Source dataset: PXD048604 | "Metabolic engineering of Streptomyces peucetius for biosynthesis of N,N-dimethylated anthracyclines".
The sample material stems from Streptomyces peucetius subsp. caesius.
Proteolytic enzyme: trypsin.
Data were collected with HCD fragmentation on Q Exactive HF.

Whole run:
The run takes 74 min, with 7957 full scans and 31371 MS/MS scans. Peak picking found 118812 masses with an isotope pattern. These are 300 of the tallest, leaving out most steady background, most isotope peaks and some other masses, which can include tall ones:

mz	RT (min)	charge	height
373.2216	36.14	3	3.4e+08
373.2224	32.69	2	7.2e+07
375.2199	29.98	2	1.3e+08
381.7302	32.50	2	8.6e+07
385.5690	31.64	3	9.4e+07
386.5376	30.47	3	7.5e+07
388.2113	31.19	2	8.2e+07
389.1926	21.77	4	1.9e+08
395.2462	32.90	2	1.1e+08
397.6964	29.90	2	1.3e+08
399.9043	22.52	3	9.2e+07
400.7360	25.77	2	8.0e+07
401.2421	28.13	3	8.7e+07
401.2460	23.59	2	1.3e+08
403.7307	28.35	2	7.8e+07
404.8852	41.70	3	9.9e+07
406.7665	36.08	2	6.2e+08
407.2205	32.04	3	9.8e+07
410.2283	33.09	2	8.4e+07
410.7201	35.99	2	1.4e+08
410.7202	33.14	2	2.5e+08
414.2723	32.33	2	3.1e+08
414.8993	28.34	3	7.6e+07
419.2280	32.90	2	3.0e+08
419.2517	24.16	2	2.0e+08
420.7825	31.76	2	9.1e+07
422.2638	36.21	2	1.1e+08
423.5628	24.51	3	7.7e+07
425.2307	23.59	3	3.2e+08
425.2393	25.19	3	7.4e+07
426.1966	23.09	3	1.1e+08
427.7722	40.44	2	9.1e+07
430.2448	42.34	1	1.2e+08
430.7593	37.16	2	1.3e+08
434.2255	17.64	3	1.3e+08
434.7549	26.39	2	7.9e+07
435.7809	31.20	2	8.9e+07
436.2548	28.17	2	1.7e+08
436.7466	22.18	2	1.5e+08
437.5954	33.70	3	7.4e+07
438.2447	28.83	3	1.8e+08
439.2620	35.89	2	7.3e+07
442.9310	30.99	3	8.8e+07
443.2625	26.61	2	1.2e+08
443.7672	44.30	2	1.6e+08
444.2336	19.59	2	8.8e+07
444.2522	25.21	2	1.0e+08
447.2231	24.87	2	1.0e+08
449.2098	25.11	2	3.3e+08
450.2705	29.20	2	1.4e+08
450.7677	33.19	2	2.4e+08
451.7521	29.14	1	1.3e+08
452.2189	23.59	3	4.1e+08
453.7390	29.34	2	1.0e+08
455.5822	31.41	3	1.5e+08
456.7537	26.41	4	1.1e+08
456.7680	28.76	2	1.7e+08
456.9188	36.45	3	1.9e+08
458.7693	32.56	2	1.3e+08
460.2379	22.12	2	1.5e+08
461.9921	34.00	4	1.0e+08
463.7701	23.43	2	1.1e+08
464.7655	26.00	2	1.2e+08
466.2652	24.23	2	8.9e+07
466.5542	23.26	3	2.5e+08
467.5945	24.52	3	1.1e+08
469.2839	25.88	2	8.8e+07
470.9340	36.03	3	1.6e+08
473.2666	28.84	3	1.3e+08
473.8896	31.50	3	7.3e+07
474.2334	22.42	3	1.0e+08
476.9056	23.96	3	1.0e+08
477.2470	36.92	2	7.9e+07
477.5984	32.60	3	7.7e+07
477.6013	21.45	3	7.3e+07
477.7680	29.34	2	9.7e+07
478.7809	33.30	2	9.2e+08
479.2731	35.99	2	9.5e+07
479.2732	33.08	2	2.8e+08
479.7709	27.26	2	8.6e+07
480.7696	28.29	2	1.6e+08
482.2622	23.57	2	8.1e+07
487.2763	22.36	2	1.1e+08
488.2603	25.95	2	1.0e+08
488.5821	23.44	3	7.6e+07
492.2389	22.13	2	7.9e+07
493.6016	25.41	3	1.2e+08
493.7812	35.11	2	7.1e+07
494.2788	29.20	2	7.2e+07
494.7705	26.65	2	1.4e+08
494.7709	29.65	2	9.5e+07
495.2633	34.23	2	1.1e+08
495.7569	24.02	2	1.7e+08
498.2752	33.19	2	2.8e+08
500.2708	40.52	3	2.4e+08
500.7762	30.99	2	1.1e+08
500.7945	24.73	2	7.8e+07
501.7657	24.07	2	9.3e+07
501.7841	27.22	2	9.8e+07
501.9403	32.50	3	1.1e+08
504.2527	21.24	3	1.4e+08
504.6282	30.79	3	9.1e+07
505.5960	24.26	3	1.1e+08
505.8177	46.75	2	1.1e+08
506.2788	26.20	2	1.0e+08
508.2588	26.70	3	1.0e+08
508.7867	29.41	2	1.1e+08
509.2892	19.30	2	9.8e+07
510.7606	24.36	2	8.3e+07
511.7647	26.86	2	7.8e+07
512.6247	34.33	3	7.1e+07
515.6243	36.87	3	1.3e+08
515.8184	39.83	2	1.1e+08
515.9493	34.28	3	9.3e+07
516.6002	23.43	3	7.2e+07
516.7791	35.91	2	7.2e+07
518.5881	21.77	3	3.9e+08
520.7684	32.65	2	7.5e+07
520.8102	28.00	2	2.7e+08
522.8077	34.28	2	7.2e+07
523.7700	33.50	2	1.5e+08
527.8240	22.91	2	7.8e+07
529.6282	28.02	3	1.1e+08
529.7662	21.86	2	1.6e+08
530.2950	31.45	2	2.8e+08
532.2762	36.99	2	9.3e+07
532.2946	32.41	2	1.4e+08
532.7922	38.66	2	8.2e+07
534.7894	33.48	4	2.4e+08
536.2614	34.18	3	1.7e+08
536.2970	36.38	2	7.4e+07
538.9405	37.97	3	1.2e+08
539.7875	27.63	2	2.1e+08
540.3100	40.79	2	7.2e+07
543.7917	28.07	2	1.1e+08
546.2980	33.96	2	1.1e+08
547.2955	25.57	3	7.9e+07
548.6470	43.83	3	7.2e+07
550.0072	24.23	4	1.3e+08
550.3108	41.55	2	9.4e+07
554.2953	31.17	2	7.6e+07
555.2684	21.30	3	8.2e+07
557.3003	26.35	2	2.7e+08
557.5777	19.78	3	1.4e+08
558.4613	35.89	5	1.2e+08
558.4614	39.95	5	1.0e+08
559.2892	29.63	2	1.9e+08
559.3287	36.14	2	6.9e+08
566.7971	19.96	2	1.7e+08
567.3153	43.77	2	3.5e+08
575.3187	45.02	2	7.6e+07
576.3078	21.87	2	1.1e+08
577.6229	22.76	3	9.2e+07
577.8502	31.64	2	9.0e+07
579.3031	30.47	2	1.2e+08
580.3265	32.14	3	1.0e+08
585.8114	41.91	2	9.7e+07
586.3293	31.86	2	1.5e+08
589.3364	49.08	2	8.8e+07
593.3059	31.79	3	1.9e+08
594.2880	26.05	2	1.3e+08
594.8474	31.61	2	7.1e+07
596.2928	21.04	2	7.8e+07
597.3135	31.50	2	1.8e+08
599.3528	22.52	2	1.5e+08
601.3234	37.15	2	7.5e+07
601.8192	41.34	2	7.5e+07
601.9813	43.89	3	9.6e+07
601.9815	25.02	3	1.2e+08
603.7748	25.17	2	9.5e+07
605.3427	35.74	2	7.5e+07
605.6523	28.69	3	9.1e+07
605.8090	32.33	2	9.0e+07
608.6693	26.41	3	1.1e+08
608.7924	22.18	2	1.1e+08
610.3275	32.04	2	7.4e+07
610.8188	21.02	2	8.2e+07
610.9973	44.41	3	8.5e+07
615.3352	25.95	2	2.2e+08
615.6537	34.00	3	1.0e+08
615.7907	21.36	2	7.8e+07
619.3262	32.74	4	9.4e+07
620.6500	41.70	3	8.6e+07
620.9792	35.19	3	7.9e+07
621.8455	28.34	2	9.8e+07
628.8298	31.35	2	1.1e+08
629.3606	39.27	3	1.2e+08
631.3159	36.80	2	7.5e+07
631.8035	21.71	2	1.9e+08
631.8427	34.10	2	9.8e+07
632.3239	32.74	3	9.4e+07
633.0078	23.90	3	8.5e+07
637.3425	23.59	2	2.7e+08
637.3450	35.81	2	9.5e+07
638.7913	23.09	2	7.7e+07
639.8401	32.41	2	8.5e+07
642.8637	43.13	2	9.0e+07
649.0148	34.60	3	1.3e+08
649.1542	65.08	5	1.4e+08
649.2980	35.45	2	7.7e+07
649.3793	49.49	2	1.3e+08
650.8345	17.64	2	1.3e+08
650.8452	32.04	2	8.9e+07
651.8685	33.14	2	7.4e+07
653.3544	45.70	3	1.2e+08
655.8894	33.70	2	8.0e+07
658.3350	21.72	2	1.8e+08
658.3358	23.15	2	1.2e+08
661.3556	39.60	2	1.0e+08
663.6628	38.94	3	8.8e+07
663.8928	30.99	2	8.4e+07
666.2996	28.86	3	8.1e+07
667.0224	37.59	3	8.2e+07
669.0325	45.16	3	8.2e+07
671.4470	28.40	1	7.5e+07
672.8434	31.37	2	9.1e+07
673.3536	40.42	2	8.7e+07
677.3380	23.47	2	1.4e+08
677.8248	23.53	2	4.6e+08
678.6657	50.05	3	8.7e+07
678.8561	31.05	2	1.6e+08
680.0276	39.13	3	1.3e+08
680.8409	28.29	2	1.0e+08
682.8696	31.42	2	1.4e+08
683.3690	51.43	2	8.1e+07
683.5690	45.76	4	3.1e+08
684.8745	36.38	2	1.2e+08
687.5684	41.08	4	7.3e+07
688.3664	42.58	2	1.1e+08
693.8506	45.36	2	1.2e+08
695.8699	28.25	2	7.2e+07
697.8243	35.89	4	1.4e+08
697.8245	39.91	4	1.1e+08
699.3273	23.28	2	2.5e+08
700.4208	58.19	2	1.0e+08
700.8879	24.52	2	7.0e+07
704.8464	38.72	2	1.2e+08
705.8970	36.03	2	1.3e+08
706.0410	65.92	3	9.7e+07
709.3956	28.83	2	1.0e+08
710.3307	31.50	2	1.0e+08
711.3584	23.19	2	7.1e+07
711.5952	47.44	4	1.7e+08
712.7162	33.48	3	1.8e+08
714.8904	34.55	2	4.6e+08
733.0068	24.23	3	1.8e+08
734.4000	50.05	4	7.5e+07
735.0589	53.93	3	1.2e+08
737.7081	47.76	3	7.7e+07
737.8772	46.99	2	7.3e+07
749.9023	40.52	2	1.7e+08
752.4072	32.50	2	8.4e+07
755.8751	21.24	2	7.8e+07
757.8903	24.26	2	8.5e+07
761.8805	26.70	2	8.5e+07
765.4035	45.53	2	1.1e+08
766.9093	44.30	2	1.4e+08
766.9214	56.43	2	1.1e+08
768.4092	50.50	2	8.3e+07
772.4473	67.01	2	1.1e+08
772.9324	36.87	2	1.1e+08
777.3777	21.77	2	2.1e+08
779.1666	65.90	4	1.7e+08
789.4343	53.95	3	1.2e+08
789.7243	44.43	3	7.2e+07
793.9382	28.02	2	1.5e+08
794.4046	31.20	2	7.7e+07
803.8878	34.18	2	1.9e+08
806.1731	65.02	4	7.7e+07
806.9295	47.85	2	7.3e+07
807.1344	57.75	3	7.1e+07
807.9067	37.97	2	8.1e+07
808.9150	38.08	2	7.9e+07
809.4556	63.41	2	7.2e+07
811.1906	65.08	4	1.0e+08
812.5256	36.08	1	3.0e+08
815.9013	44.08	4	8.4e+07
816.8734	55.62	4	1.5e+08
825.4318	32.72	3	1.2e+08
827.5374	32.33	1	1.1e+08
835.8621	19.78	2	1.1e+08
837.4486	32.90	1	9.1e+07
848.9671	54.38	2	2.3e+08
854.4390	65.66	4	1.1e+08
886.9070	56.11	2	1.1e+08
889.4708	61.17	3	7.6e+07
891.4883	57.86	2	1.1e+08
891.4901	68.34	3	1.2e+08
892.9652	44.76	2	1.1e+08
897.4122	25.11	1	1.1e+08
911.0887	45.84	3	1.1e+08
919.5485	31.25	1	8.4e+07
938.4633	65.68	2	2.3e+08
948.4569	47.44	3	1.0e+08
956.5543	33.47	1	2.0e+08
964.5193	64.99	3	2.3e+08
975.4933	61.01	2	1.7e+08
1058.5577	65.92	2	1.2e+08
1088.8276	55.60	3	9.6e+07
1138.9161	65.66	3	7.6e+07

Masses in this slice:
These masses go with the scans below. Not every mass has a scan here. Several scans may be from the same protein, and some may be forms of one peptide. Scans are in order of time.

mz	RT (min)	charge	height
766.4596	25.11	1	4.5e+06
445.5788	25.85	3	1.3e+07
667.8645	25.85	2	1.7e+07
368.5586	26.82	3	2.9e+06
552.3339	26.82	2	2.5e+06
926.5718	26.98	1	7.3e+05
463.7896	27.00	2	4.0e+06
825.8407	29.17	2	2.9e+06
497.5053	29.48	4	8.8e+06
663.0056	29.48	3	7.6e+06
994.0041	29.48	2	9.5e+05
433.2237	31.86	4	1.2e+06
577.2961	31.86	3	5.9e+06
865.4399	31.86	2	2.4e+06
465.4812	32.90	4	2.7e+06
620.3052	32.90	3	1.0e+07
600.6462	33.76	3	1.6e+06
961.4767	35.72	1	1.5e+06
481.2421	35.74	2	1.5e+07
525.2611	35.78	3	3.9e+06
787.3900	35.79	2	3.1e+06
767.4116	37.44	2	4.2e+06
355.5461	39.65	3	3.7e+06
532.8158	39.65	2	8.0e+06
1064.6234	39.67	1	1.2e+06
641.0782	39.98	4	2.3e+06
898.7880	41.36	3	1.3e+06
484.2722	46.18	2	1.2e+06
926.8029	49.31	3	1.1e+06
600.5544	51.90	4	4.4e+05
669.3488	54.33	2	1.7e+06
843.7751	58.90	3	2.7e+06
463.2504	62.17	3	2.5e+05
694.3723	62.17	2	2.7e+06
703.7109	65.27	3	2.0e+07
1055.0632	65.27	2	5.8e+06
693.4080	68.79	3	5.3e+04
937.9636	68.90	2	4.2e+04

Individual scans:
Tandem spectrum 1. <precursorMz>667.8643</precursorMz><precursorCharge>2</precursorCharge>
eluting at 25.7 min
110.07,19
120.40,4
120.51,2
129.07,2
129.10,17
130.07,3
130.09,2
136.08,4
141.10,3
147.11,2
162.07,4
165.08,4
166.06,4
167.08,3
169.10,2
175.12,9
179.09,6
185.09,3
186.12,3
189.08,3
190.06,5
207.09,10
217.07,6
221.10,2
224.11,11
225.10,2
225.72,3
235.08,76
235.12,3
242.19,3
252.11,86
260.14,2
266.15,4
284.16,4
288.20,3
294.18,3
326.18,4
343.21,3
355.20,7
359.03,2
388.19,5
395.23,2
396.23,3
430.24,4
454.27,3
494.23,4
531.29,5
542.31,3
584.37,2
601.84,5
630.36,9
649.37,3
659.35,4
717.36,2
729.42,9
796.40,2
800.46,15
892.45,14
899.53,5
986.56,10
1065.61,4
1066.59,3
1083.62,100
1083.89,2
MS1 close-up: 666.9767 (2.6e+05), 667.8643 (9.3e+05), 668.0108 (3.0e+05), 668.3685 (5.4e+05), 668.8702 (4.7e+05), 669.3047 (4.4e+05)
Interpreted peaks:
110.07  imm(H)
141.10  int PA-CO
167.08  int PS-H2O
169.10  int PA
175.12  y1+
185.09  int PS
224.11  a2+
235.08  b2-NH3+
235.12  int HP
252.11  b2+
266.15  int PSV-H2O
284.16  int PSV
326.18  y3-NH3+
343.21  y3+
355.20  int PSVA
430.24  y4+
531.29  y5+
542.31  y11++
601.84  y12-H2O++
630.36  y6+
659.35  parent-NH3++
729.42  y7+
800.46  y8+
899.53  y9+
986.56  y10+
1065.61  y11-H2O+
1066.59  y11-NH3+
1083.62  y11+
Call: NHPSVAVVTSPAR (almost certain)
Protein: Bifunctional purine biosynthesis protein PurH (purH, A0ABY6IB58)

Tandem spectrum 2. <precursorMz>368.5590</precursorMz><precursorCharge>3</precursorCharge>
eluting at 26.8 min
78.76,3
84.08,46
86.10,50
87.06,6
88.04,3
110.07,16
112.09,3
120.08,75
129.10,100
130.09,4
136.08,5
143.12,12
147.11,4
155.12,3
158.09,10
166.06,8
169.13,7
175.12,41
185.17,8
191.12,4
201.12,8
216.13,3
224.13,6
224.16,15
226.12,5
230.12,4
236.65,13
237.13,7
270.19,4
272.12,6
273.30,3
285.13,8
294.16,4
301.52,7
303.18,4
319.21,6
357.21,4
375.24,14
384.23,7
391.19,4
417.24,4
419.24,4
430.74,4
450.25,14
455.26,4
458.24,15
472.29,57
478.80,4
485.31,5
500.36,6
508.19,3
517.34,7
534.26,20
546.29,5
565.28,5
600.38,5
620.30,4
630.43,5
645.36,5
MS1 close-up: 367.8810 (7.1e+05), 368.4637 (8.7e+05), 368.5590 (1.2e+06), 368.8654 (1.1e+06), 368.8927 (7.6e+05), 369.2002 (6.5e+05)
Interpreted peaks:
84.08  imm(K-NH3)
86.10  imm(L/I)
88.04  imm(D)
112.09  imm(R-NH3)
120.08  imm(F)
158.09  y1-NH3+
175.12  y1+
236.65  y4++
270.19  y2-H2O+
357.21  int KDL
375.24  y3+
391.19  b3+
455.26  y4-NH3+
472.29  y4+
478.80  y8++
485.31  int KDLK
600.38  y5+
Call: FKDLKPSLR (almost certain)
Protein: Transcription antitermination protein NusB (nusB, A0ABY6I481)

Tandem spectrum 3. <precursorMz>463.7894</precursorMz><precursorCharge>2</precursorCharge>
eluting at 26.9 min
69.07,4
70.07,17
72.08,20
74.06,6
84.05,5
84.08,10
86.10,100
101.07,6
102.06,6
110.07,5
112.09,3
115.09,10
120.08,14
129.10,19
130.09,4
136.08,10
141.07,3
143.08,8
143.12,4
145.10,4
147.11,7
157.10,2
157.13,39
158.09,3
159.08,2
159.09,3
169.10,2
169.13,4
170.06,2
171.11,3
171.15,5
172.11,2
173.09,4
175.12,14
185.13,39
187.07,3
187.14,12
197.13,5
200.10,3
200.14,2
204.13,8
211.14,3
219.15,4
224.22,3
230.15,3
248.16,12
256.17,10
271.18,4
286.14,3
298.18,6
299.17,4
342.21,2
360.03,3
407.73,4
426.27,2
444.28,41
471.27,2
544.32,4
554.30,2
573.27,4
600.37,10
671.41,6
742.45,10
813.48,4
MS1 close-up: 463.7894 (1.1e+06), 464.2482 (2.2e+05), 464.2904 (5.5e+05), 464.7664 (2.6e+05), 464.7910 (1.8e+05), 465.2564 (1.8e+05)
Interpreted peaks:
70.07  imm(P)
72.08  imm(V)
74.06  imm(T)
84.08  imm(K-NH3)
86.10  imm(L/I)
115.09  int AA-CO
129.10  y1-H2O+
130.09  y1-NH3+
143.08  int AA
147.11  y1+
157.10  int GV
157.13  a2+
169.13  int VP-CO
185.13  b2+
197.13  int VP
200.10  int AAG
230.15  y2-H2O+
248.16  y2+
256.17  b3+
298.18  int PVT
299.17  int AAGV
426.27  y4-H2O+
444.28  y4+
600.37  y6+
671.41  y7+
742.45  y8+
813.48  y9+
Call: IAAAGVPVTK (almost certain)
Protein: Bifunctional purine biosynthesis protein PurH (purH, A0ABY6IB58)

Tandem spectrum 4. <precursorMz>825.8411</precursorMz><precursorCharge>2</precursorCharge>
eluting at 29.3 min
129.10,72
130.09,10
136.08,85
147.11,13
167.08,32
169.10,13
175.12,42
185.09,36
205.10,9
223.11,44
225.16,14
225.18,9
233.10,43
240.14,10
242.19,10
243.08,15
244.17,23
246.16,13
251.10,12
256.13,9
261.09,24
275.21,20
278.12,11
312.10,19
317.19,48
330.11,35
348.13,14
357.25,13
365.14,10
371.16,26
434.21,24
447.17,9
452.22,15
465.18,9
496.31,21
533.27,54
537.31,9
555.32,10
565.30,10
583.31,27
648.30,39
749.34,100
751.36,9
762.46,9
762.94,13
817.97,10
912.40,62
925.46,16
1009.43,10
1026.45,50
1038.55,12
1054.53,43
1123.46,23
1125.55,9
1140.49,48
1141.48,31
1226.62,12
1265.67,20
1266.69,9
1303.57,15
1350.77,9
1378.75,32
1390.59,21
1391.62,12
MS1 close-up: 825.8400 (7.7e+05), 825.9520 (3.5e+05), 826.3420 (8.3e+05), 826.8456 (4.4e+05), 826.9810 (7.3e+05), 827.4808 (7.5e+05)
Interpreted peaks:
136.08  imm(Y)
175.12  y1+
223.11  int SY-CO
233.10  a2+
243.08  b2-H2O+
246.16  y2+
251.10  int SY
261.09  b2+
278.12  int YN
317.19  y3+
330.11  b3-H2O+
348.13  b3+
365.14  int SYN
533.27  y5+
648.30  y6+
749.34  y7+
912.40  y8+
1009.43  y9-NH3+
1026.45  y9+
1123.46  y10-NH3+
1140.49  y10+
1303.57  y11+
1390.59  y12+
Call: EMSYNNYTDTDAAR (almost certain)
Protein: Bifunctional purine biosynthesis protein PurH (purH, A0ABY6IB58)

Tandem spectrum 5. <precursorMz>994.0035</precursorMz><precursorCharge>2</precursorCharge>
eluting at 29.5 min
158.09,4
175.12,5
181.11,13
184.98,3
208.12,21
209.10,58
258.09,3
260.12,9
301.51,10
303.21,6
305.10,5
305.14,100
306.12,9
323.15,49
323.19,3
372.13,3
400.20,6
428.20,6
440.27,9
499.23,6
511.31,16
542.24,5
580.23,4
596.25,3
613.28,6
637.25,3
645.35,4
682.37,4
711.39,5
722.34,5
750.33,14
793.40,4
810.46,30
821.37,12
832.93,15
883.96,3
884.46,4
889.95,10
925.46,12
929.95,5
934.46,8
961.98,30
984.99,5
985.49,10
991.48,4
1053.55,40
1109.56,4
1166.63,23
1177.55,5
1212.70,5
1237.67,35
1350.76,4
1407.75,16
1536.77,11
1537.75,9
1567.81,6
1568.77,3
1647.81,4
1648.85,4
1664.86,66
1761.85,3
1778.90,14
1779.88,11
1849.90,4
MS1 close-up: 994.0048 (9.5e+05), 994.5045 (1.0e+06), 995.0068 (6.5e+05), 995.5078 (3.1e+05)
Interpreted peaks:
181.11  a2+
209.10  b2+
258.09  int PC[+57.0215]
303.21  y2+
305.14  b3-H2O+
306.12  b3-NH3+
323.15  b3+
372.13  int NPC[+57.0215]
428.20  int PC[+57.0215]GI
440.27  y3+
499.23  int PC[+57.0215]GIA
511.31  y4+
580.23  b5+
637.25  b6+
711.39  y6+
750.33  b7+
810.46  y7+
821.37  b8+
832.93  y16++
889.95  y17++
925.46  y18++
934.46  b9+
984.99  parent-H2O++
985.49  parent-NH3++
991.48  b10+
1053.55  y10+
1166.63  y11+
1177.55  b12+
1237.67  y12+
1350.76  y13+
1407.75  y14+
1567.81  y15+
1647.81  y16-NH3+
1664.86  y16+
1761.85  y17-NH3+
1778.90  y17+
Call: HANPC[+57.0215]GIAIGADVAEAHRK (almost certain)
Protein: Bifunctional purine biosynthesis protein PurH (purH, A0ABY6IB58)

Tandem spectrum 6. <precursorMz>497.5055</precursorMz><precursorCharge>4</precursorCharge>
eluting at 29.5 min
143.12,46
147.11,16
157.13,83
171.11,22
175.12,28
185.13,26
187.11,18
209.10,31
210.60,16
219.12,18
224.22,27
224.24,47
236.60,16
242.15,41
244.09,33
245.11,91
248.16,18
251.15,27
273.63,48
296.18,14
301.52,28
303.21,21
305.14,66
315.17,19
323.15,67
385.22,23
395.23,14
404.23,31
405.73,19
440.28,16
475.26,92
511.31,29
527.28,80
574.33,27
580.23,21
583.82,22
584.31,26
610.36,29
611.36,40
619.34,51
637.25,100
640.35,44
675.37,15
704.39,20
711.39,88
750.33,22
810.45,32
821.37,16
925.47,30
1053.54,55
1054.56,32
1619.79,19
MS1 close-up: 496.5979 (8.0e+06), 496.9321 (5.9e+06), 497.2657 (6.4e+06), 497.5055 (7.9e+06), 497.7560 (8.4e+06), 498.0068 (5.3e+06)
Same neutral mass as scan 5, in a different charge state and at about the same time. The peaks in common include that scan's b7+, b8+, y2+, y3+, y4+, y6+, y7+ and y10+.
Interpreted peaks:
143.12  int GI-CO
147.11  y1+
157.13  int IA-CO
171.11  int GI
185.13  int IA
209.10  b2+
210.60  b4++
242.15  int GIA
244.09  int GAD
303.21  y2+
305.14  b3-H2O+
323.15  b3+
405.73  y7++
440.28  y3+
511.31  y4+
527.28  y10++
580.23  b5+
583.82  y11++
584.31  y11++ iso1
619.34  y12++
637.25  b6+
640.35  y5+
704.39  y14++
711.39  y6+
750.33  b7+
810.45  y7+
821.37  b8+
925.47  y8+
1053.54  y10+
Call: HANPC[+57.0215]GIAIGADVAEAHRK (almost certain)
Protein: Bifunctional purine biosynthesis protein PurH (purH, A0ABY6IB58)

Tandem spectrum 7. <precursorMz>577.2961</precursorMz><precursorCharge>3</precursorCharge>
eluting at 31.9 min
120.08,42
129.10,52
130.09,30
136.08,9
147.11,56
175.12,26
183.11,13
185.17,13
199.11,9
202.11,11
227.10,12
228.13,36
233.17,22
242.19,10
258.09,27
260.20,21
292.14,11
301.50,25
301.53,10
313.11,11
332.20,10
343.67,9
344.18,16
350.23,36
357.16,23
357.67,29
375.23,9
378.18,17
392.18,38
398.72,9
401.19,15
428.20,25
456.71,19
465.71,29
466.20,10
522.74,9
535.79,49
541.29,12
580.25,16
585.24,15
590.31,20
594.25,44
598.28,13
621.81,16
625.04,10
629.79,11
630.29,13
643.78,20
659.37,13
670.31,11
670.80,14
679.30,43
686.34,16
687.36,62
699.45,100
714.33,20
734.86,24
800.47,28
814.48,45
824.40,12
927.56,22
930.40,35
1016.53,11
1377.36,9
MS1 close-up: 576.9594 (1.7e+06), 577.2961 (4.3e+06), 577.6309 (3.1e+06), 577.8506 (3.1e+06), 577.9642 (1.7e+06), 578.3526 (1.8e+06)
Interpreted peaks:
129.10  y1-H2O+
130.09  y1-NH3+
136.08  imm(Y)
147.11  y1+
242.19  y2-H2O+
260.20  y2+
357.16  int PC[+57.0215]V
357.67  b6++
392.18  b7-H2O++
401.19  b7++
428.20  int PC[+57.0215]VA
456.71  b8-H2O++
465.71  b8++
585.24  b10-H2O++
594.25  b10++
643.78  b11++
670.31  b12-H2O++
670.80  b12-NH3++
679.30  b12++
686.34  a6+
714.33  b6+
800.47  y7+
930.40  b8+
1016.53  y9+
Call: RAAYDHSEPC[+57.0215]VAIIK (almost certain)
Protein: Bifunctional purine biosynthesis protein PurH (purH, A0ABY6IB58)
Probably mixed in: AGVIDPVKVTR, 2+, precursor 577.85. Ions: y1+ 175.12, b3+ 228.13, y3+ 375.23, y6+ 699.45, y7+ 814.48, y8+ 927.56

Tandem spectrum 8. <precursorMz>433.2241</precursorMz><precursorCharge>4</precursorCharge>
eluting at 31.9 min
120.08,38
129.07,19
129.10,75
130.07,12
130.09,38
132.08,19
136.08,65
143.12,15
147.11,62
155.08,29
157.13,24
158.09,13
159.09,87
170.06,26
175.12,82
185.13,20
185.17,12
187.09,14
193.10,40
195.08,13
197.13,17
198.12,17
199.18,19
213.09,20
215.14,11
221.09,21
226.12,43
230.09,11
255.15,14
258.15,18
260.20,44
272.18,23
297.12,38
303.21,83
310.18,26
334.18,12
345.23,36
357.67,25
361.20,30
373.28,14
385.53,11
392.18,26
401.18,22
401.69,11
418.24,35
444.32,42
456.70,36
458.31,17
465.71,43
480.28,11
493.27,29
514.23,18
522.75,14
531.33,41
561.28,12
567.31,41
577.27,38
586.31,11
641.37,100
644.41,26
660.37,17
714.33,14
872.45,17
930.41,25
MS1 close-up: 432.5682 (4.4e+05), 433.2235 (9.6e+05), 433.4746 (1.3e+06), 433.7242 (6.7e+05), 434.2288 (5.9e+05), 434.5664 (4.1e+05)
Same neutral mass as scan 7, at another charge and at about the same time. The peaks in common include scan 7's b6+, b6++, b7++, b8+, b8++, y1+ and y2+.
Interpreted peaks:
129.10  y1-H2O+
130.09  y1-NH3+
136.08  imm(Y)
147.11  y1+
260.20  y2+
357.67  b6++
373.28  y3+
392.18  b7-H2O++
401.18  b7++
444.32  y4+
456.70  b8-H2O++
465.71  b8++
514.23  b9++
577.27  b5+
714.33  b6+
930.41  b8+
Call: RAAYDHSEPC[+57.0215]VAIIK (almost certain)
Protein: Bifunctional purine biosynthesis protein PurH (purH, A0ABY6IB58)

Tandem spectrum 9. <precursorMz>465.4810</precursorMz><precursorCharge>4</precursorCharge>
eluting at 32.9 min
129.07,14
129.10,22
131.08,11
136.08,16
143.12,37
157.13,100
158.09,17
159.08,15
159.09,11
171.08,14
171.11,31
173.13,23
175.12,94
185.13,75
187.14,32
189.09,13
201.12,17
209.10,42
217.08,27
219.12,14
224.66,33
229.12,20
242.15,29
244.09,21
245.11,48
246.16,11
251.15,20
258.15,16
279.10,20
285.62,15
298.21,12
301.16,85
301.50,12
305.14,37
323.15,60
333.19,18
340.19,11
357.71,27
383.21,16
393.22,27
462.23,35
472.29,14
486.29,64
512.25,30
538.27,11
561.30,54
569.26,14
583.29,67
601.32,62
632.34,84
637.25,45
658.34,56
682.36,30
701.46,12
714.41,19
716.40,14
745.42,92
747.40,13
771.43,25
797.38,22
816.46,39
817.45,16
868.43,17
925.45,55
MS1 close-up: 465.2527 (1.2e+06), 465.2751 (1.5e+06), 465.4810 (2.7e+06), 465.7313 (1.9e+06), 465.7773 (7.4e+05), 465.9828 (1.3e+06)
Compared with scan 5, this peptide measures about 128.10 Da lighter. The peaks in common include that scan's b2+, b3+ and b6+. Shifted by that mass: that scan's y2+ to 175.12 (y1+ here), y4+ to 383.21 (y3+ here), y6+ to 583.29 (y5+ here), y7+ to 682.36 (y6+ here), y10+ to 925.45 (y9+ here).
Interpreted peaks:
158.09  y1-NH3+
175.12  y1+
209.10  b2+
242.15  int GIA
244.09  int GAD
298.21  int IAI
305.14  b3-H2O+
323.15  b3+
383.21  y3+
512.25  y4+
583.29  y5+
637.25  b6+
682.36  y6+
797.38  y7+
868.43  y8+
925.45  y9+
Call: HANPC[+57.0215]GIAIGADVAEAHR (almost certain)
Protein: Bifunctional purine biosynthesis protein PurH (purH, A0ABY6IB58)

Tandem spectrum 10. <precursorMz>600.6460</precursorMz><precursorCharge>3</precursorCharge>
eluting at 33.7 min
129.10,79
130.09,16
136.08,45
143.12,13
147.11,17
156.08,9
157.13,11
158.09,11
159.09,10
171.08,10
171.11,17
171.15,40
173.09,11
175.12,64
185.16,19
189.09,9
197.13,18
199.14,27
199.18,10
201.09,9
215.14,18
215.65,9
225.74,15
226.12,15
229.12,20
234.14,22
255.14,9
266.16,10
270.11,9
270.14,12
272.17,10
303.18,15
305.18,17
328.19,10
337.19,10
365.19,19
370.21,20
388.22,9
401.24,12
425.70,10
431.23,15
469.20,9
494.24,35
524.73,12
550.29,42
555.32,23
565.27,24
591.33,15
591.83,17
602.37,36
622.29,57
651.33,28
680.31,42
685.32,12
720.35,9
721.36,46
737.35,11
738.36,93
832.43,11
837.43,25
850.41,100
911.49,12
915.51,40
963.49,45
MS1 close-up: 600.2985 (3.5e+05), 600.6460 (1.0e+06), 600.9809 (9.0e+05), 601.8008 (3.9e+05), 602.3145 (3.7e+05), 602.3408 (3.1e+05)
Interpreted peaks:
129.10  y1-H2O+
130.09  y1-NH3+
143.12  a2+
147.11  y1+
171.08  int ST-H2O
171.11  b2+
173.09  int TA
189.09  int ST
201.09  int EA
229.12  int VE
234.14  y2+
305.18  y3+
365.19  b3+
401.24  int LVST
494.24  b4+
550.29  y6+
565.27  b5+
622.29  b6+
651.33  y7+
720.35  y8-H2O+
721.36  b7+
738.36  y8+
837.43  y9+
850.41  b8+
963.49  b9+
Call: GLH[+57.0215]EAGVELVSTGSTASK (about even) or [+57.0215]-GLHEAGVELVSTGSTASK (less likely)
Protein: Bifunctional purine biosynthesis protein PurH (purH, A0ABY6IB58), if the peptide is right

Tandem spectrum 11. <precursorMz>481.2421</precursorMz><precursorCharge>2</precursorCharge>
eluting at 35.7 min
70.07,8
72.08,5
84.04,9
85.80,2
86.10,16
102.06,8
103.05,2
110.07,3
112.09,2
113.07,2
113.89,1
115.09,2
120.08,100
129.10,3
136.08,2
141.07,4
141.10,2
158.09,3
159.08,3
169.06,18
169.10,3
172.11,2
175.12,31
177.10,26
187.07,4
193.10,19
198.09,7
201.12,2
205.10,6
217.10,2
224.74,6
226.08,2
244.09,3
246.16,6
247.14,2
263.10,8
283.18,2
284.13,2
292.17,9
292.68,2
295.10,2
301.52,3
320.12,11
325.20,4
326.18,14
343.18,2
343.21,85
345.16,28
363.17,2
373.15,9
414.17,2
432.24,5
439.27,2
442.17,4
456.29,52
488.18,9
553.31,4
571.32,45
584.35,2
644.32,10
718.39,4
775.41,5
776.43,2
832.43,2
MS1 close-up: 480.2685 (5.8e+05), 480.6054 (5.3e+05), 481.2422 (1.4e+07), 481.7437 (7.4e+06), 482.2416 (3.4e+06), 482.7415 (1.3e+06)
Interpreted peaks:
70.07  imm(P)
84.04  imm(E-H2O)
86.10  imm(L/I)
102.06  a1+
112.09  imm(R-NH3)
120.08  imm(F)
141.10  int PA-CO
158.09  y1-NH3+
159.08  a2+
169.06  b2-H2O+
169.10  int PA
175.12  y1+
177.10  int GF-CO
187.07  b2+
205.10  int GF
226.08  b3-H2O+
244.09  b3+
246.16  y2+
263.10  int FD
320.12  int GFD
325.20  y3-H2O+
326.18  y3-NH3+
343.21  y3+
373.15  b4-H2O+
439.27  y4-NH3+
456.29  y4+
488.18  b5-H2O+
553.31  y5-H2O+
571.32  y5+
718.39  y6+
775.41  y7+
832.43  y8+
Call: EGGFDLPAR (almost certain)
Protein: Bifunctional purine biosynthesis protein PurH (purH, A0ABY6IB58)

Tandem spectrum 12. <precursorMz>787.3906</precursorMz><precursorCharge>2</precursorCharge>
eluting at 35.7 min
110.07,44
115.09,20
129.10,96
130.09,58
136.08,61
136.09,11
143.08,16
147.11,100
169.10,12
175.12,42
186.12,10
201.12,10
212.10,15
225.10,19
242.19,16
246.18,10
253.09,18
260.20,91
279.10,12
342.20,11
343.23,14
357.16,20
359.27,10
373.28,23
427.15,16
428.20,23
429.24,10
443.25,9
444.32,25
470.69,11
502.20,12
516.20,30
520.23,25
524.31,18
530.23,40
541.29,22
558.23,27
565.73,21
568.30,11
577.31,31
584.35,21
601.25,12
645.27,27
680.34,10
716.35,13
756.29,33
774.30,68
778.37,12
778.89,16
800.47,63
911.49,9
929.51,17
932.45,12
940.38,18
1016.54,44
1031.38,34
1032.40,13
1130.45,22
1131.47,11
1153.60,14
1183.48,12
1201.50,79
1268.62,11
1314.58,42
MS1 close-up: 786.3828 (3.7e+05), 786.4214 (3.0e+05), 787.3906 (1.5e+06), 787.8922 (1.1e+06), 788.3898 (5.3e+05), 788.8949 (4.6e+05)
Relative to scan 7, this peptide measures about 156.10 Da lighter. Recurring here: that scan's y1+, y2+, y7+ and y9+. Shifted by that mass, divided by the ion's charge: scan 7's b6+ to 558.23 (b5+ here), b8+ to 774.30 (b7+ here), b10++ to 516.20 (b9++ here), b11++ to 565.73 (b10++ here), b12++ to 601.25 (b11++ here).
Interpreted peaks:
110.07  imm(H)
115.09  a2+
129.10  y1-H2O+
130.09  y1-NH3+
136.08  imm(Y)
143.08  b2+
147.11  y1+
225.10  int HS
242.19  y2-H2O+
253.09  int DH
260.20  y2+
279.10  int YD
357.16  int PC[+57.0215]V
373.28  y3+
444.32  y4+
516.20  b9++
530.23  a5+
558.23  b5+
565.73  b10++
568.30  y10-H2O++
577.31  y10++
601.25  b11++
645.27  b6+
716.35  y12++
756.29  b7-H2O+
774.30  b7+
778.37  parent-H2O++
800.47  y7+
911.49  y8-H2O+
929.51  y8+
1016.54  y9+
1031.38  b9+
1130.45  b10+
1153.60  y10+
1183.48  b11-H2O+
1201.50  b11+
1314.58  b12+
Call: AAYDHSEPC[+57.0215]VAIIK (almost certain)
Protein: Bifunctional purine biosynthesis protein PurH (purH, A0ABY6IB58)

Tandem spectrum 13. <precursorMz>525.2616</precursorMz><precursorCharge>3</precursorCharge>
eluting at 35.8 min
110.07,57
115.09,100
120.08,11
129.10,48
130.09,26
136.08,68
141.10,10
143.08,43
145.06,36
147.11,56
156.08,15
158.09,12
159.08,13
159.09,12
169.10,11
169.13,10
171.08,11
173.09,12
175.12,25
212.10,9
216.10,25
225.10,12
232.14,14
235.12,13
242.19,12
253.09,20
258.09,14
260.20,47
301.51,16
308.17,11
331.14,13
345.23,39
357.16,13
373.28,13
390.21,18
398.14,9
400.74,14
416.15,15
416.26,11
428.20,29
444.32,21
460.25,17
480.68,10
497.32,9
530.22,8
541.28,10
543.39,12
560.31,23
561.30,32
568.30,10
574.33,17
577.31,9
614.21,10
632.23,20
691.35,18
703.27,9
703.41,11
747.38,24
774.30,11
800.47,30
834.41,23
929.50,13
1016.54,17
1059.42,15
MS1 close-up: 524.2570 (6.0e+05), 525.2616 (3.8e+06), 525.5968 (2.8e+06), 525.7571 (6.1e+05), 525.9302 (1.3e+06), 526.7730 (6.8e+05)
The same neutral mass as scan 12, in a different charge state and at about the same time. Shared peaks include scan 12's y1+, y2+, y3+, y4+, y7+, y8+, y9+ and y10++.
Interpreted peaks:
110.07  imm(H)
115.09  a2+
129.10  y1-H2O+
130.09  y1-NH3+
136.08  imm(Y)
143.08  b2+
147.11  y1+
225.10  int HS
242.19  y2-H2O+
253.09  int DH
258.09  int PC[+57.0215]
260.20  y2+
331.14  int C[+57.0215]VA
357.16  int PC[+57.0215]V
373.28  y3+
400.74  y7++
416.15  int YDH
428.20  int PC[+57.0215]VA
444.32  y4+
541.28  int PC[+57.0215]VAI
543.39  y5+
568.30  y10-H2O++
577.31  y10++
703.41  y6+
774.30  b7+
800.47  y7+
929.50  y8+
1016.54  y9+
Call: AAYDHSEPC[+57.0215]VAIIK (almost certain)
Protein: Bifunctional purine biosynthesis protein PurH (purH, A0ABY6IB58)

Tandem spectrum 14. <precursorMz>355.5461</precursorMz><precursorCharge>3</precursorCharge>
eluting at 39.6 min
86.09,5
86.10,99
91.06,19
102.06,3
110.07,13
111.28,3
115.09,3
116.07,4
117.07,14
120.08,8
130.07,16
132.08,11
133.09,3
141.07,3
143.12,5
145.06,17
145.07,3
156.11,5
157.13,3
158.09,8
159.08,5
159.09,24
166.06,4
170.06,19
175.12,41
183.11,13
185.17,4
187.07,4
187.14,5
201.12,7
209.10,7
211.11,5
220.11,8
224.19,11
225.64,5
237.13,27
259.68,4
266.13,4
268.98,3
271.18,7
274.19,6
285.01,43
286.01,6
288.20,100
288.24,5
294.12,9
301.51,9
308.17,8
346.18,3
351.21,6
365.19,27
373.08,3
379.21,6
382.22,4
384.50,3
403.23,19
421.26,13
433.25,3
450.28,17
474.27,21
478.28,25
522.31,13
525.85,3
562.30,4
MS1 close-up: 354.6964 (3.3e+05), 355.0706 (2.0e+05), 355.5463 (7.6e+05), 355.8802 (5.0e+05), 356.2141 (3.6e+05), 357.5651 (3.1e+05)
Interpreted peaks:
86.10  imm(L/I)
110.07  imm(H)
158.09  y1-NH3+
159.08  int AD-CO
175.12  y1+
187.07  int AD
209.10  int HA
237.13  b2+
266.13  int HAG
271.18  y2-NH3+
288.20  y2+
308.17  b3+
365.19  b4+
379.21  int HAGI
403.23  y3+
450.28  a5+
474.27  y4+
478.28  b5+
Call: VHAGILADLR (almost certain)
Protein: Bifunctional purine biosynthesis protein PurH (purH, A0ABY6IB58)

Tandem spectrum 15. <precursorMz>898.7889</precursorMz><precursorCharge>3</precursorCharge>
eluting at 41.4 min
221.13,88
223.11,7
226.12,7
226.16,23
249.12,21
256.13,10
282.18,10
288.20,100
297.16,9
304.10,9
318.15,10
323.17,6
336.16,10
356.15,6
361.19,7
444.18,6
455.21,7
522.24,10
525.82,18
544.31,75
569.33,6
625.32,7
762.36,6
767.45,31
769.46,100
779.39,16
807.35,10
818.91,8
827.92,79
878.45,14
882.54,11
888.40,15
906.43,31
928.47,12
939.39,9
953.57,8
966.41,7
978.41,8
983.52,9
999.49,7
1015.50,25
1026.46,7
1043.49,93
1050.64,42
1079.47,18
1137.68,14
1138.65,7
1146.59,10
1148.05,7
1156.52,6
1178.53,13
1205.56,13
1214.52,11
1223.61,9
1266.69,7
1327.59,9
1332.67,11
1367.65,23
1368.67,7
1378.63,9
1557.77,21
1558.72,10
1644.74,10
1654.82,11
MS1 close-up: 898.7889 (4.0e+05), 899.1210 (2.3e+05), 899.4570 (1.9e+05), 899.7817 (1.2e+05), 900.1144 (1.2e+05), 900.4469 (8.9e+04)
Interpreted peaks:
221.13  a2+
249.12  b2+
256.13  int SPA
282.18  int PAL
297.16  int PAQ
318.15  b3-H2O+
336.16  b3+
525.82  y10++
544.31  y5+
569.33  y11++
769.46  y7+
882.54  y8+
953.57  y9+
1050.64  y10+
1137.68  y11+
1214.52  b10+
1223.61  y22++
1266.69  y12+
1327.59  b11+
1644.74  b14+
Call: TFSYEGTHYQLTESPALPKPAQTK (highly likely)
Probably mixed in: DGRDTVYVHPPQWYTDHKVDLR, 3+, precursor 899.78. Ions: y2+ 288.20, b4+ 444.18, y6+ 767.45, b8+ 906.43, y8+ 983.52, b9+ 1043.49, y9+ 1146.59, y10+ 1332.67

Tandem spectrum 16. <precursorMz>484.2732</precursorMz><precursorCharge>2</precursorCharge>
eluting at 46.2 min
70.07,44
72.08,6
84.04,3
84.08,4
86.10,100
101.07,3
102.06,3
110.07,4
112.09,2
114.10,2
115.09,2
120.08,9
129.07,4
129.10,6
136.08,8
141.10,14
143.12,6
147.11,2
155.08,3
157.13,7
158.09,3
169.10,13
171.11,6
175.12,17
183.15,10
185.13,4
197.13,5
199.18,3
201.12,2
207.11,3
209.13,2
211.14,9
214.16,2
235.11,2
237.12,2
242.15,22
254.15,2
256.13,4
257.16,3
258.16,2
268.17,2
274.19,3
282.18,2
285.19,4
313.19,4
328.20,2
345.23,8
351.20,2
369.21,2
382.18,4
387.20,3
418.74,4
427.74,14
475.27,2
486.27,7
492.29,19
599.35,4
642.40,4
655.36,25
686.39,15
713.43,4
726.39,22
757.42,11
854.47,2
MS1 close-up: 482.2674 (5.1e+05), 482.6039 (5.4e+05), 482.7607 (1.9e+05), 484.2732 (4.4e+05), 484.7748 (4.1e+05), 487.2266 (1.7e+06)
Interpreted peaks:
72.08  imm(V)
86.10  imm(L/I)
101.07  a2+
112.09  imm(R-NH3)
120.08  imm(F)
129.07  b2+
136.08  imm(Y)
143.12  int GL-CO
157.13  int LA-CO
158.09  y1-NH3+
171.11  int GL
175.12  y1+
185.13  int LA
207.11  int AY-CO
214.16  a3+
235.11  int AY
242.15  b3+
257.16  y2-NH3+
274.19  y2+
285.19  a4+
313.19  b4+
328.20  y3-NH3+
345.23  y3+
382.18  int AYF
475.27  parent-H2O++
492.29  y4+
655.36  y5+
726.39  y6+
Call: AGLAYFAVR (almost certain)
Protein: 1-acyl-sn-glycerol-3-phosphate acyltransferase (OGH68_07575, A0ABY6IHE2)

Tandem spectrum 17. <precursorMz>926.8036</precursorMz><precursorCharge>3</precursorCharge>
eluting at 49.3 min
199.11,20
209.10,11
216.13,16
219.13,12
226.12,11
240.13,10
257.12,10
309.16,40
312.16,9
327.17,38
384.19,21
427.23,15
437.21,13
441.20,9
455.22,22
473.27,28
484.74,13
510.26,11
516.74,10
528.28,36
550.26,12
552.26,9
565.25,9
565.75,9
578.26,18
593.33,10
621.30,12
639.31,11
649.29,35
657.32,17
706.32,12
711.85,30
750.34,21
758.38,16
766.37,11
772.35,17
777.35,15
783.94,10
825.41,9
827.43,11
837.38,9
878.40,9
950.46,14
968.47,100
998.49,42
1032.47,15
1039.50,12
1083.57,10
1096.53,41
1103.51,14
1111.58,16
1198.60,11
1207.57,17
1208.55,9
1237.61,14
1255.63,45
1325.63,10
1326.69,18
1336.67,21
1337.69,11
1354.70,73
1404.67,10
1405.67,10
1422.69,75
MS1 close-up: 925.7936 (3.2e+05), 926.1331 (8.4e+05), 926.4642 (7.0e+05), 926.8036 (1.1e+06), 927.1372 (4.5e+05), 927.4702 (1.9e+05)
Interpreted peaks: none
Call: no reliable match

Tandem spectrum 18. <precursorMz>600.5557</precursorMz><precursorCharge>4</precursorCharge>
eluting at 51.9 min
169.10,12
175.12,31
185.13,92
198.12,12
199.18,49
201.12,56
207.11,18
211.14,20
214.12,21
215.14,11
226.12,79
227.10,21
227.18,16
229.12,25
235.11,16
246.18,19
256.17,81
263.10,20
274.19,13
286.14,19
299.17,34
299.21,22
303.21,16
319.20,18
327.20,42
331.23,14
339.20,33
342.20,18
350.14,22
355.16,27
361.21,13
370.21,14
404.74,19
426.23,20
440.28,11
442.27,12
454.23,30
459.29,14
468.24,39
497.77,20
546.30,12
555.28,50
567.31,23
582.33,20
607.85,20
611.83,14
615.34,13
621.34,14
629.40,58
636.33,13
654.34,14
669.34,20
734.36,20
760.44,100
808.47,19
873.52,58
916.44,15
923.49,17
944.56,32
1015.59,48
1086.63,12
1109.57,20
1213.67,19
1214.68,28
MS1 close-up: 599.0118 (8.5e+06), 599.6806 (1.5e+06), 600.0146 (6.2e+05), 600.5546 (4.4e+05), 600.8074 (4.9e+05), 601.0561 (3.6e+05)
Interpreted peaks: none
Call: unknown
A peptide near this m/z would explain some peaks: LAAALMGIQAIK, 2+, precursor 600.37. Ions: b2+ 185.13, b3+ 256.17, b4+ 327.20, y3+ 331.23, b5+ 440.28, y4+ 459.29, y6+ 629.40, y7+ 760.44, y8+ 873.52, y9+ 944.56, y10+ 1015.59, y11+ 1086.63

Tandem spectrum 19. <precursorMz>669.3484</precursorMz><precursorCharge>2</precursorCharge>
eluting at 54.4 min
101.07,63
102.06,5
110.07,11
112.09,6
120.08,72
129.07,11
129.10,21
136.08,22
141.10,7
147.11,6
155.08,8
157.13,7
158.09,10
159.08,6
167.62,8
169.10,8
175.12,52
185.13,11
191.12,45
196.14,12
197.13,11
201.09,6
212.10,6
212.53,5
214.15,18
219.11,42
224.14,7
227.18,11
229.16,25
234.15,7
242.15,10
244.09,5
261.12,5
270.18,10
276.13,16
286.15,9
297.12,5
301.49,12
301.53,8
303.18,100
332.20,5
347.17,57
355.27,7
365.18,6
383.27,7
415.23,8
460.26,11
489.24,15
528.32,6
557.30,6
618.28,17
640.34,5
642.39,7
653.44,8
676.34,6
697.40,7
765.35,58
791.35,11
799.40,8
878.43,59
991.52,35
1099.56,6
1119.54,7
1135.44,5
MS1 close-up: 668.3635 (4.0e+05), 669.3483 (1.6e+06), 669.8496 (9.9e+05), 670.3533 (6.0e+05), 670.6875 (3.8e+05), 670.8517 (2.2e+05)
Interpreted peaks:
101.07  imm(Q)
102.06  imm(E)
112.09  imm(R-NH3)
120.08  imm(F)
158.09  y1-NH3+
175.12  y1+
191.12  a2+
201.09  int EA
214.15  int QI-CO
219.11  b2+
227.18  int IL
242.15  int QI
244.09  int DQ
276.13  int FQ
286.15  y2-NH3+
303.18  y2+
347.17  b3+
460.26  b4+
489.24  y4+
618.28  y5+
765.35  y6+
878.43  y7+
991.52  y8+
Call: AFQILFEADQR (almost certain)
Protein: Transcription antitermination protein NusB (nusB, A0ABY6I481)

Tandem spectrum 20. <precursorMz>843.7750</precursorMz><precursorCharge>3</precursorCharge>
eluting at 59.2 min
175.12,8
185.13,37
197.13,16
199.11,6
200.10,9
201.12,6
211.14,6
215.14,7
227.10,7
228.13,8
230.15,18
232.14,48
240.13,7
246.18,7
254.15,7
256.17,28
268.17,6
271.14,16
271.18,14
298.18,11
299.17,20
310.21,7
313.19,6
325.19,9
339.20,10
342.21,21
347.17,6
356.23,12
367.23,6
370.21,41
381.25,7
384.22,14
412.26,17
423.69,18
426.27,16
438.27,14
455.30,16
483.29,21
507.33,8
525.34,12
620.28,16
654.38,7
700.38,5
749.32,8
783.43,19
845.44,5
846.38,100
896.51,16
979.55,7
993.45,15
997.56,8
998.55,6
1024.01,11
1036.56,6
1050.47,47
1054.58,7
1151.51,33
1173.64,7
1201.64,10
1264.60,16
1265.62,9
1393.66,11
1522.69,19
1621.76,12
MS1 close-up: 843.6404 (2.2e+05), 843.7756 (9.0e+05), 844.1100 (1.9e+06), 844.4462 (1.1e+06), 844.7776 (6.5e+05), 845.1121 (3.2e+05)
Interpreted peaks:
175.12  y1+
185.13  b2+
197.13  int VP
199.11  int PE-CO
200.10  int AAG
201.12  int VT
215.14  int LT
227.10  int PE
228.13  int AGV
230.15  int TK
232.14  y2+
254.15  int GVP
256.17  b3+
271.14  int AAAG
298.18  int PVT
299.17  int AAGV
325.19  int AGVP
347.17  y3+
356.23  a5+
384.22  b5+
423.69  y7++
426.27  int PVTK
455.30  a6+
483.29  b6+
525.34  int PVTKV
620.28  y5+
654.38  int PVTKVE
749.32  y6+
846.38  y7+
993.45  y8+
1024.01  y18++
1050.47  y9+
1151.51  y10+
1264.60  y11+
1522.69  y13+
1621.76  y14+
Call: IAAAGVPVTKVEELTGFPEC[+57.0215]LDGR (almost certain)
Protein: Bifunctional purine biosynthesis protein PurH (purH, A0ABY6IB58)

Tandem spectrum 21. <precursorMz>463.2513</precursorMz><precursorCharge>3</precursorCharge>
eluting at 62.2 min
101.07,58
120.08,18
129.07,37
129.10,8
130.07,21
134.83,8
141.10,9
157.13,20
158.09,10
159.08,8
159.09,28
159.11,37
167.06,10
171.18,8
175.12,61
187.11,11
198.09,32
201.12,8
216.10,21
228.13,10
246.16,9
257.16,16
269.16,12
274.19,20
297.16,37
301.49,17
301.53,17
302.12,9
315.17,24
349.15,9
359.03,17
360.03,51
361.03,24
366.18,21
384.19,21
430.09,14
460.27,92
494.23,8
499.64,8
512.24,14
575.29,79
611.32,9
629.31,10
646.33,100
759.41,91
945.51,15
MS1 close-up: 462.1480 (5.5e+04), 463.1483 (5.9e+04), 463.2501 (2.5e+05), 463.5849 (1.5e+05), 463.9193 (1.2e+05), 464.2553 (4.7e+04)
Interpreted peaks:
101.07  a2+
129.07  b2+
158.09  y1-NH3+
159.08  int AS
159.09  imm(W)
159.11  int SV-CO
175.12  y1+
187.11  int SV
198.09  b3-H2O+
216.10  b3+
228.13  int VQ
257.16  y2-NH3+
274.19  y2+
297.16  b4-H2O+
302.12  int DW
315.17  b4+
460.27  y3+
512.24  b6-H2O+
575.29  y4+
611.32  b7-H2O+
629.31  y5-NH3+
646.33  y5+
759.41  y6+
945.51  y8+
Call: GASVQSVLADWVR (almost certain)
Protein: Transcription antitermination protein NusB (nusB, A0ABY6I481)

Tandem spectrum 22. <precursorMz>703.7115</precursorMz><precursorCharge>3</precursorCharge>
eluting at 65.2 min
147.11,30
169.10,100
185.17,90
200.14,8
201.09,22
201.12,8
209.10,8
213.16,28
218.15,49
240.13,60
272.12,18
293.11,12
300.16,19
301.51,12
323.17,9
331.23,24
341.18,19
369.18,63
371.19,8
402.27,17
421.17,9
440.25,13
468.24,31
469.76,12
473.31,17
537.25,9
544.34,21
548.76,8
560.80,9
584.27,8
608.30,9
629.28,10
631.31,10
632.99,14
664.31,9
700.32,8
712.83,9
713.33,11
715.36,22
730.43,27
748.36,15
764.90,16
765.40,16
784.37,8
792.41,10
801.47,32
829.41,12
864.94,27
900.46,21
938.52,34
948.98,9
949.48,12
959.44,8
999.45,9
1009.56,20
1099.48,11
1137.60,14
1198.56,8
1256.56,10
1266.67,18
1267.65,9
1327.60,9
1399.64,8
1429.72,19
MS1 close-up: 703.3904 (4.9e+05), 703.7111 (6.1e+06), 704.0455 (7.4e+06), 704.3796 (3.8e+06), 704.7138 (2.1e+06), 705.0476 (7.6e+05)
Interpreted peaks:
147.11  y1+
169.10  int PA
185.17  a2+
200.14  y2-H2O+
201.09  int AE
201.12  y2-NH3+
209.10  int AH
213.16  b2+
218.15  y2+
240.13  int PAA
272.12  int AAE
293.11  int YE
300.16  int AEV
331.23  y3+
369.18  int PAAE
371.19  int AAEV
402.27  y4+
421.17  int YEQ
468.24  int PAAEV
469.76  y9++
473.31  y5+
544.34  y6+
560.80  y11-NH3++
631.31  int PAAEVY
632.99  y18+++
715.36  y13++
730.43  y7+
764.90  y14++
765.40  y14++ iso1
801.47  y8+
829.41  y15++
864.94  y16++
900.46  y17++
938.52  y9+
948.98  y18++
949.48  y18++ iso1
1009.56  y10+
1266.67  y12+
1429.72  y13+
Call: IVPAAEVYEQAHAWAAALAK (almost certain)

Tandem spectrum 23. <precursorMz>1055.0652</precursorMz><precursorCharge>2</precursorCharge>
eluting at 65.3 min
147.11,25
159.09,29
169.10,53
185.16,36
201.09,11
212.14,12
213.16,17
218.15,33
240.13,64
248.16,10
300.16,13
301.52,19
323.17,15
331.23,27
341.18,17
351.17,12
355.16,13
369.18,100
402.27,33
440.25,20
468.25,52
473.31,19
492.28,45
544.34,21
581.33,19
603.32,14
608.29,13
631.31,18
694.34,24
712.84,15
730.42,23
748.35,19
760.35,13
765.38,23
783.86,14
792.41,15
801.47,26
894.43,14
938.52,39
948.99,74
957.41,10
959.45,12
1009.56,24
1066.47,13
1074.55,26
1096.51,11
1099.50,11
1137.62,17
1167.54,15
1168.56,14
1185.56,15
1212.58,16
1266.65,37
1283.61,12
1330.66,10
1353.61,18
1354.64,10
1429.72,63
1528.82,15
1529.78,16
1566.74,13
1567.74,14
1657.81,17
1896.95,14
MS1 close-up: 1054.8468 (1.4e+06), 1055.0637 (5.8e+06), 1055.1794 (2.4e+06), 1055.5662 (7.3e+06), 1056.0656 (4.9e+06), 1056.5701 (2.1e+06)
Same neutral mass as scan 22, at another charge and at about the same time. Recurring here: that scan's y6+, y7+, y8+, y9+, y10+, y12+, y13+ and y18++.
Interpreted peaks:
147.11  y1+
159.09  imm(W)
169.10  int PA
185.16  a2+
201.09  int AE
213.16  b2+
218.15  y2+
240.13  int PAA
300.16  int AEV
331.23  y3+
369.18  int PAAE
402.27  y4+
468.25  int PAAEV
473.31  y5+
544.34  y6+
581.33  b6+
631.31  int PAAEVY
730.42  y7+
801.47  y8+
938.52  y9+
948.99  y18++
1009.56  y10+
1137.62  y11+
1266.65  y12+
1429.72  y13+
1528.82  y14+
1657.81  y15+
1896.95  y18+
Call: IVPAAEVYEQAHAWAAALAK (almost certain)

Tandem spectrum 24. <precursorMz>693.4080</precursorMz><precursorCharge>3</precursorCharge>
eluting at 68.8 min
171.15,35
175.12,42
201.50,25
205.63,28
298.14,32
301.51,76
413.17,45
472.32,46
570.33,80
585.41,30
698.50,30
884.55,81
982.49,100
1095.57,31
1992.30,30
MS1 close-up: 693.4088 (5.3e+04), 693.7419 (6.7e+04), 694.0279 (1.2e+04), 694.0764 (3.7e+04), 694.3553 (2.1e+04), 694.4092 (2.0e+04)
Interpreted peaks:
175.12  y1+
298.14  int PAE
413.17  int PAED
472.32  y4+
570.33  b6+
585.41  y5+
698.50  y6+
884.55  y8+
982.49  b10+
1095.57  b11+
Call: RLATGAPAEDLVDALLLLAR (highly likely)

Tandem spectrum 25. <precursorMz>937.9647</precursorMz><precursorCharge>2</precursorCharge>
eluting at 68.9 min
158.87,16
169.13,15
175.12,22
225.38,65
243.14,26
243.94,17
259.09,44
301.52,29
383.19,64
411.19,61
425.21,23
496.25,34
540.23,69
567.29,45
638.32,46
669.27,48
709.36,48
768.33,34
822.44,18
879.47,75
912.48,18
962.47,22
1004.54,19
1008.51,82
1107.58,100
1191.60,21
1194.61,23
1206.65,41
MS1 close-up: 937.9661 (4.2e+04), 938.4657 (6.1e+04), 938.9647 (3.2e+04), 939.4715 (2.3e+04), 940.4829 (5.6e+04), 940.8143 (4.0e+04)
Interpreted peaks:
175.12  y1+
243.14  int LE
259.09  int EE
383.19  a4+
411.19  b4+
425.21  y3+
496.25  y4+
540.23  b5+
567.29  y5+
638.32  y6+
669.27  b6+
709.36  y7+
822.44  y8+
879.47  y9+
1008.51  y10+
1107.58  y11+
1206.65  y12+
Call: [-17.0265]-QADLEEVVEGLAAAAYSR (almost certain)

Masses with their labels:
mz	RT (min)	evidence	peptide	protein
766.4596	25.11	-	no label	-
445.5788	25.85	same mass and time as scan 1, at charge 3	NHPSVAVVTSPAR	purH
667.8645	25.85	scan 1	NHPSVAVVTSPAR	purH
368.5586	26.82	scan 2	FKDLKPSLR	nusB
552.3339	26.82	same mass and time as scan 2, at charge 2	FKDLKPSLR	nusB
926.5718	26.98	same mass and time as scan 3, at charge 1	IAAAGVPVTK	purH
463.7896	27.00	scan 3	IAAAGVPVTK	purH
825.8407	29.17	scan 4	EMSYNNYTDTDAAR	purH
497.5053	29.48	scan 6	HANPC[+57.0215]GIAIGADVAEAHRK	purH
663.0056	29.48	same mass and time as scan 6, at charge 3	HANPC[+57.0215]GIAIGADVAEAHRK	purH
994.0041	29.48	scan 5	HANPC[+57.0215]GIAIGADVAEAHRK	purH
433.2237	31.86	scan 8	RAAYDHSEPC[+57.0215]VAIIK	purH
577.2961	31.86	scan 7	RAAYDHSEPC[+57.0215]VAIIK	purH
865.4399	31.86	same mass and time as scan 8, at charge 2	RAAYDHSEPC[+57.0215]VAIIK	purH
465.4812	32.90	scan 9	HANPC[+57.0215]GIAIGADVAEAHR	purH
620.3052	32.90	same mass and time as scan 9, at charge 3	HANPC[+57.0215]GIAIGADVAEAHR	purH
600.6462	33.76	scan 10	GLH[+57.0215]EAGVELVSTGSTASK (only a guess)	purH, if the peptide is right
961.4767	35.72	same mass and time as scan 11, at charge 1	EGGFDLPAR	purH
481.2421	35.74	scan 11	EGGFDLPAR	purH
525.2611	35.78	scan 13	AAYDHSEPC[+57.0215]VAIIK	purH
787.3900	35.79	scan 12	AAYDHSEPC[+57.0215]VAIIK	purH
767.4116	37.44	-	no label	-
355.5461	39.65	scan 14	VHAGILADLR	purH
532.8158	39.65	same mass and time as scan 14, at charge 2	VHAGILADLR	purH
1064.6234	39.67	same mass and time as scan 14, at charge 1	VHAGILADLR	purH
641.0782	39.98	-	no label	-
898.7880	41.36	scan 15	TFSYEGTHYQLTESPALPKPAQTK	-
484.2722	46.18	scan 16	AGLAYFAVR	1-acyl-sn-glycerol-3-phosphate acyltransferase (A0ABY6IHE2)
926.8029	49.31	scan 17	no label	-
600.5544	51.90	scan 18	no label	-
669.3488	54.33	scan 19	AFQILFEADQR	nusB
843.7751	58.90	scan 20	IAAAGVPVTKVEELTGFPEC[+57.0215]LDGR	purH
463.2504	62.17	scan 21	GASVQSVLADWVR	nusB
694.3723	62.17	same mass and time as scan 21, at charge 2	GASVQSVLADWVR	nusB
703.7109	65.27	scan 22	IVPAAEVYEQAHAWAAALAK	-
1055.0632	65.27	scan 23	IVPAAEVYEQAHAWAAALAK	-
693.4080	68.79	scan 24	RLATGAPAEDLVDALLLLAR	-
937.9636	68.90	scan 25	[-17.0265]-QADLEEVVEGLAAAAYSR	-

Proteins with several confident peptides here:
- Scans 1, 3, 4, 5, 6, 7, 8, 9, 11, 12, 13, 14 and 20: 10 peptides of Bifunctional purine biosynthesis protein PurH (purH, A0ABY6IB58). These scans cover residues 48-71, 79-88, 145-157, 167-175 and 253-300 of its 521 residues. Scan 10 may belong here too.
- Scans 2, 19 and 21: 3 peptides of Transcription antitermination protein NusB (nusB, A0ABY6I481). These scans cover residues 11-34 and 132-140 of its 142 residues.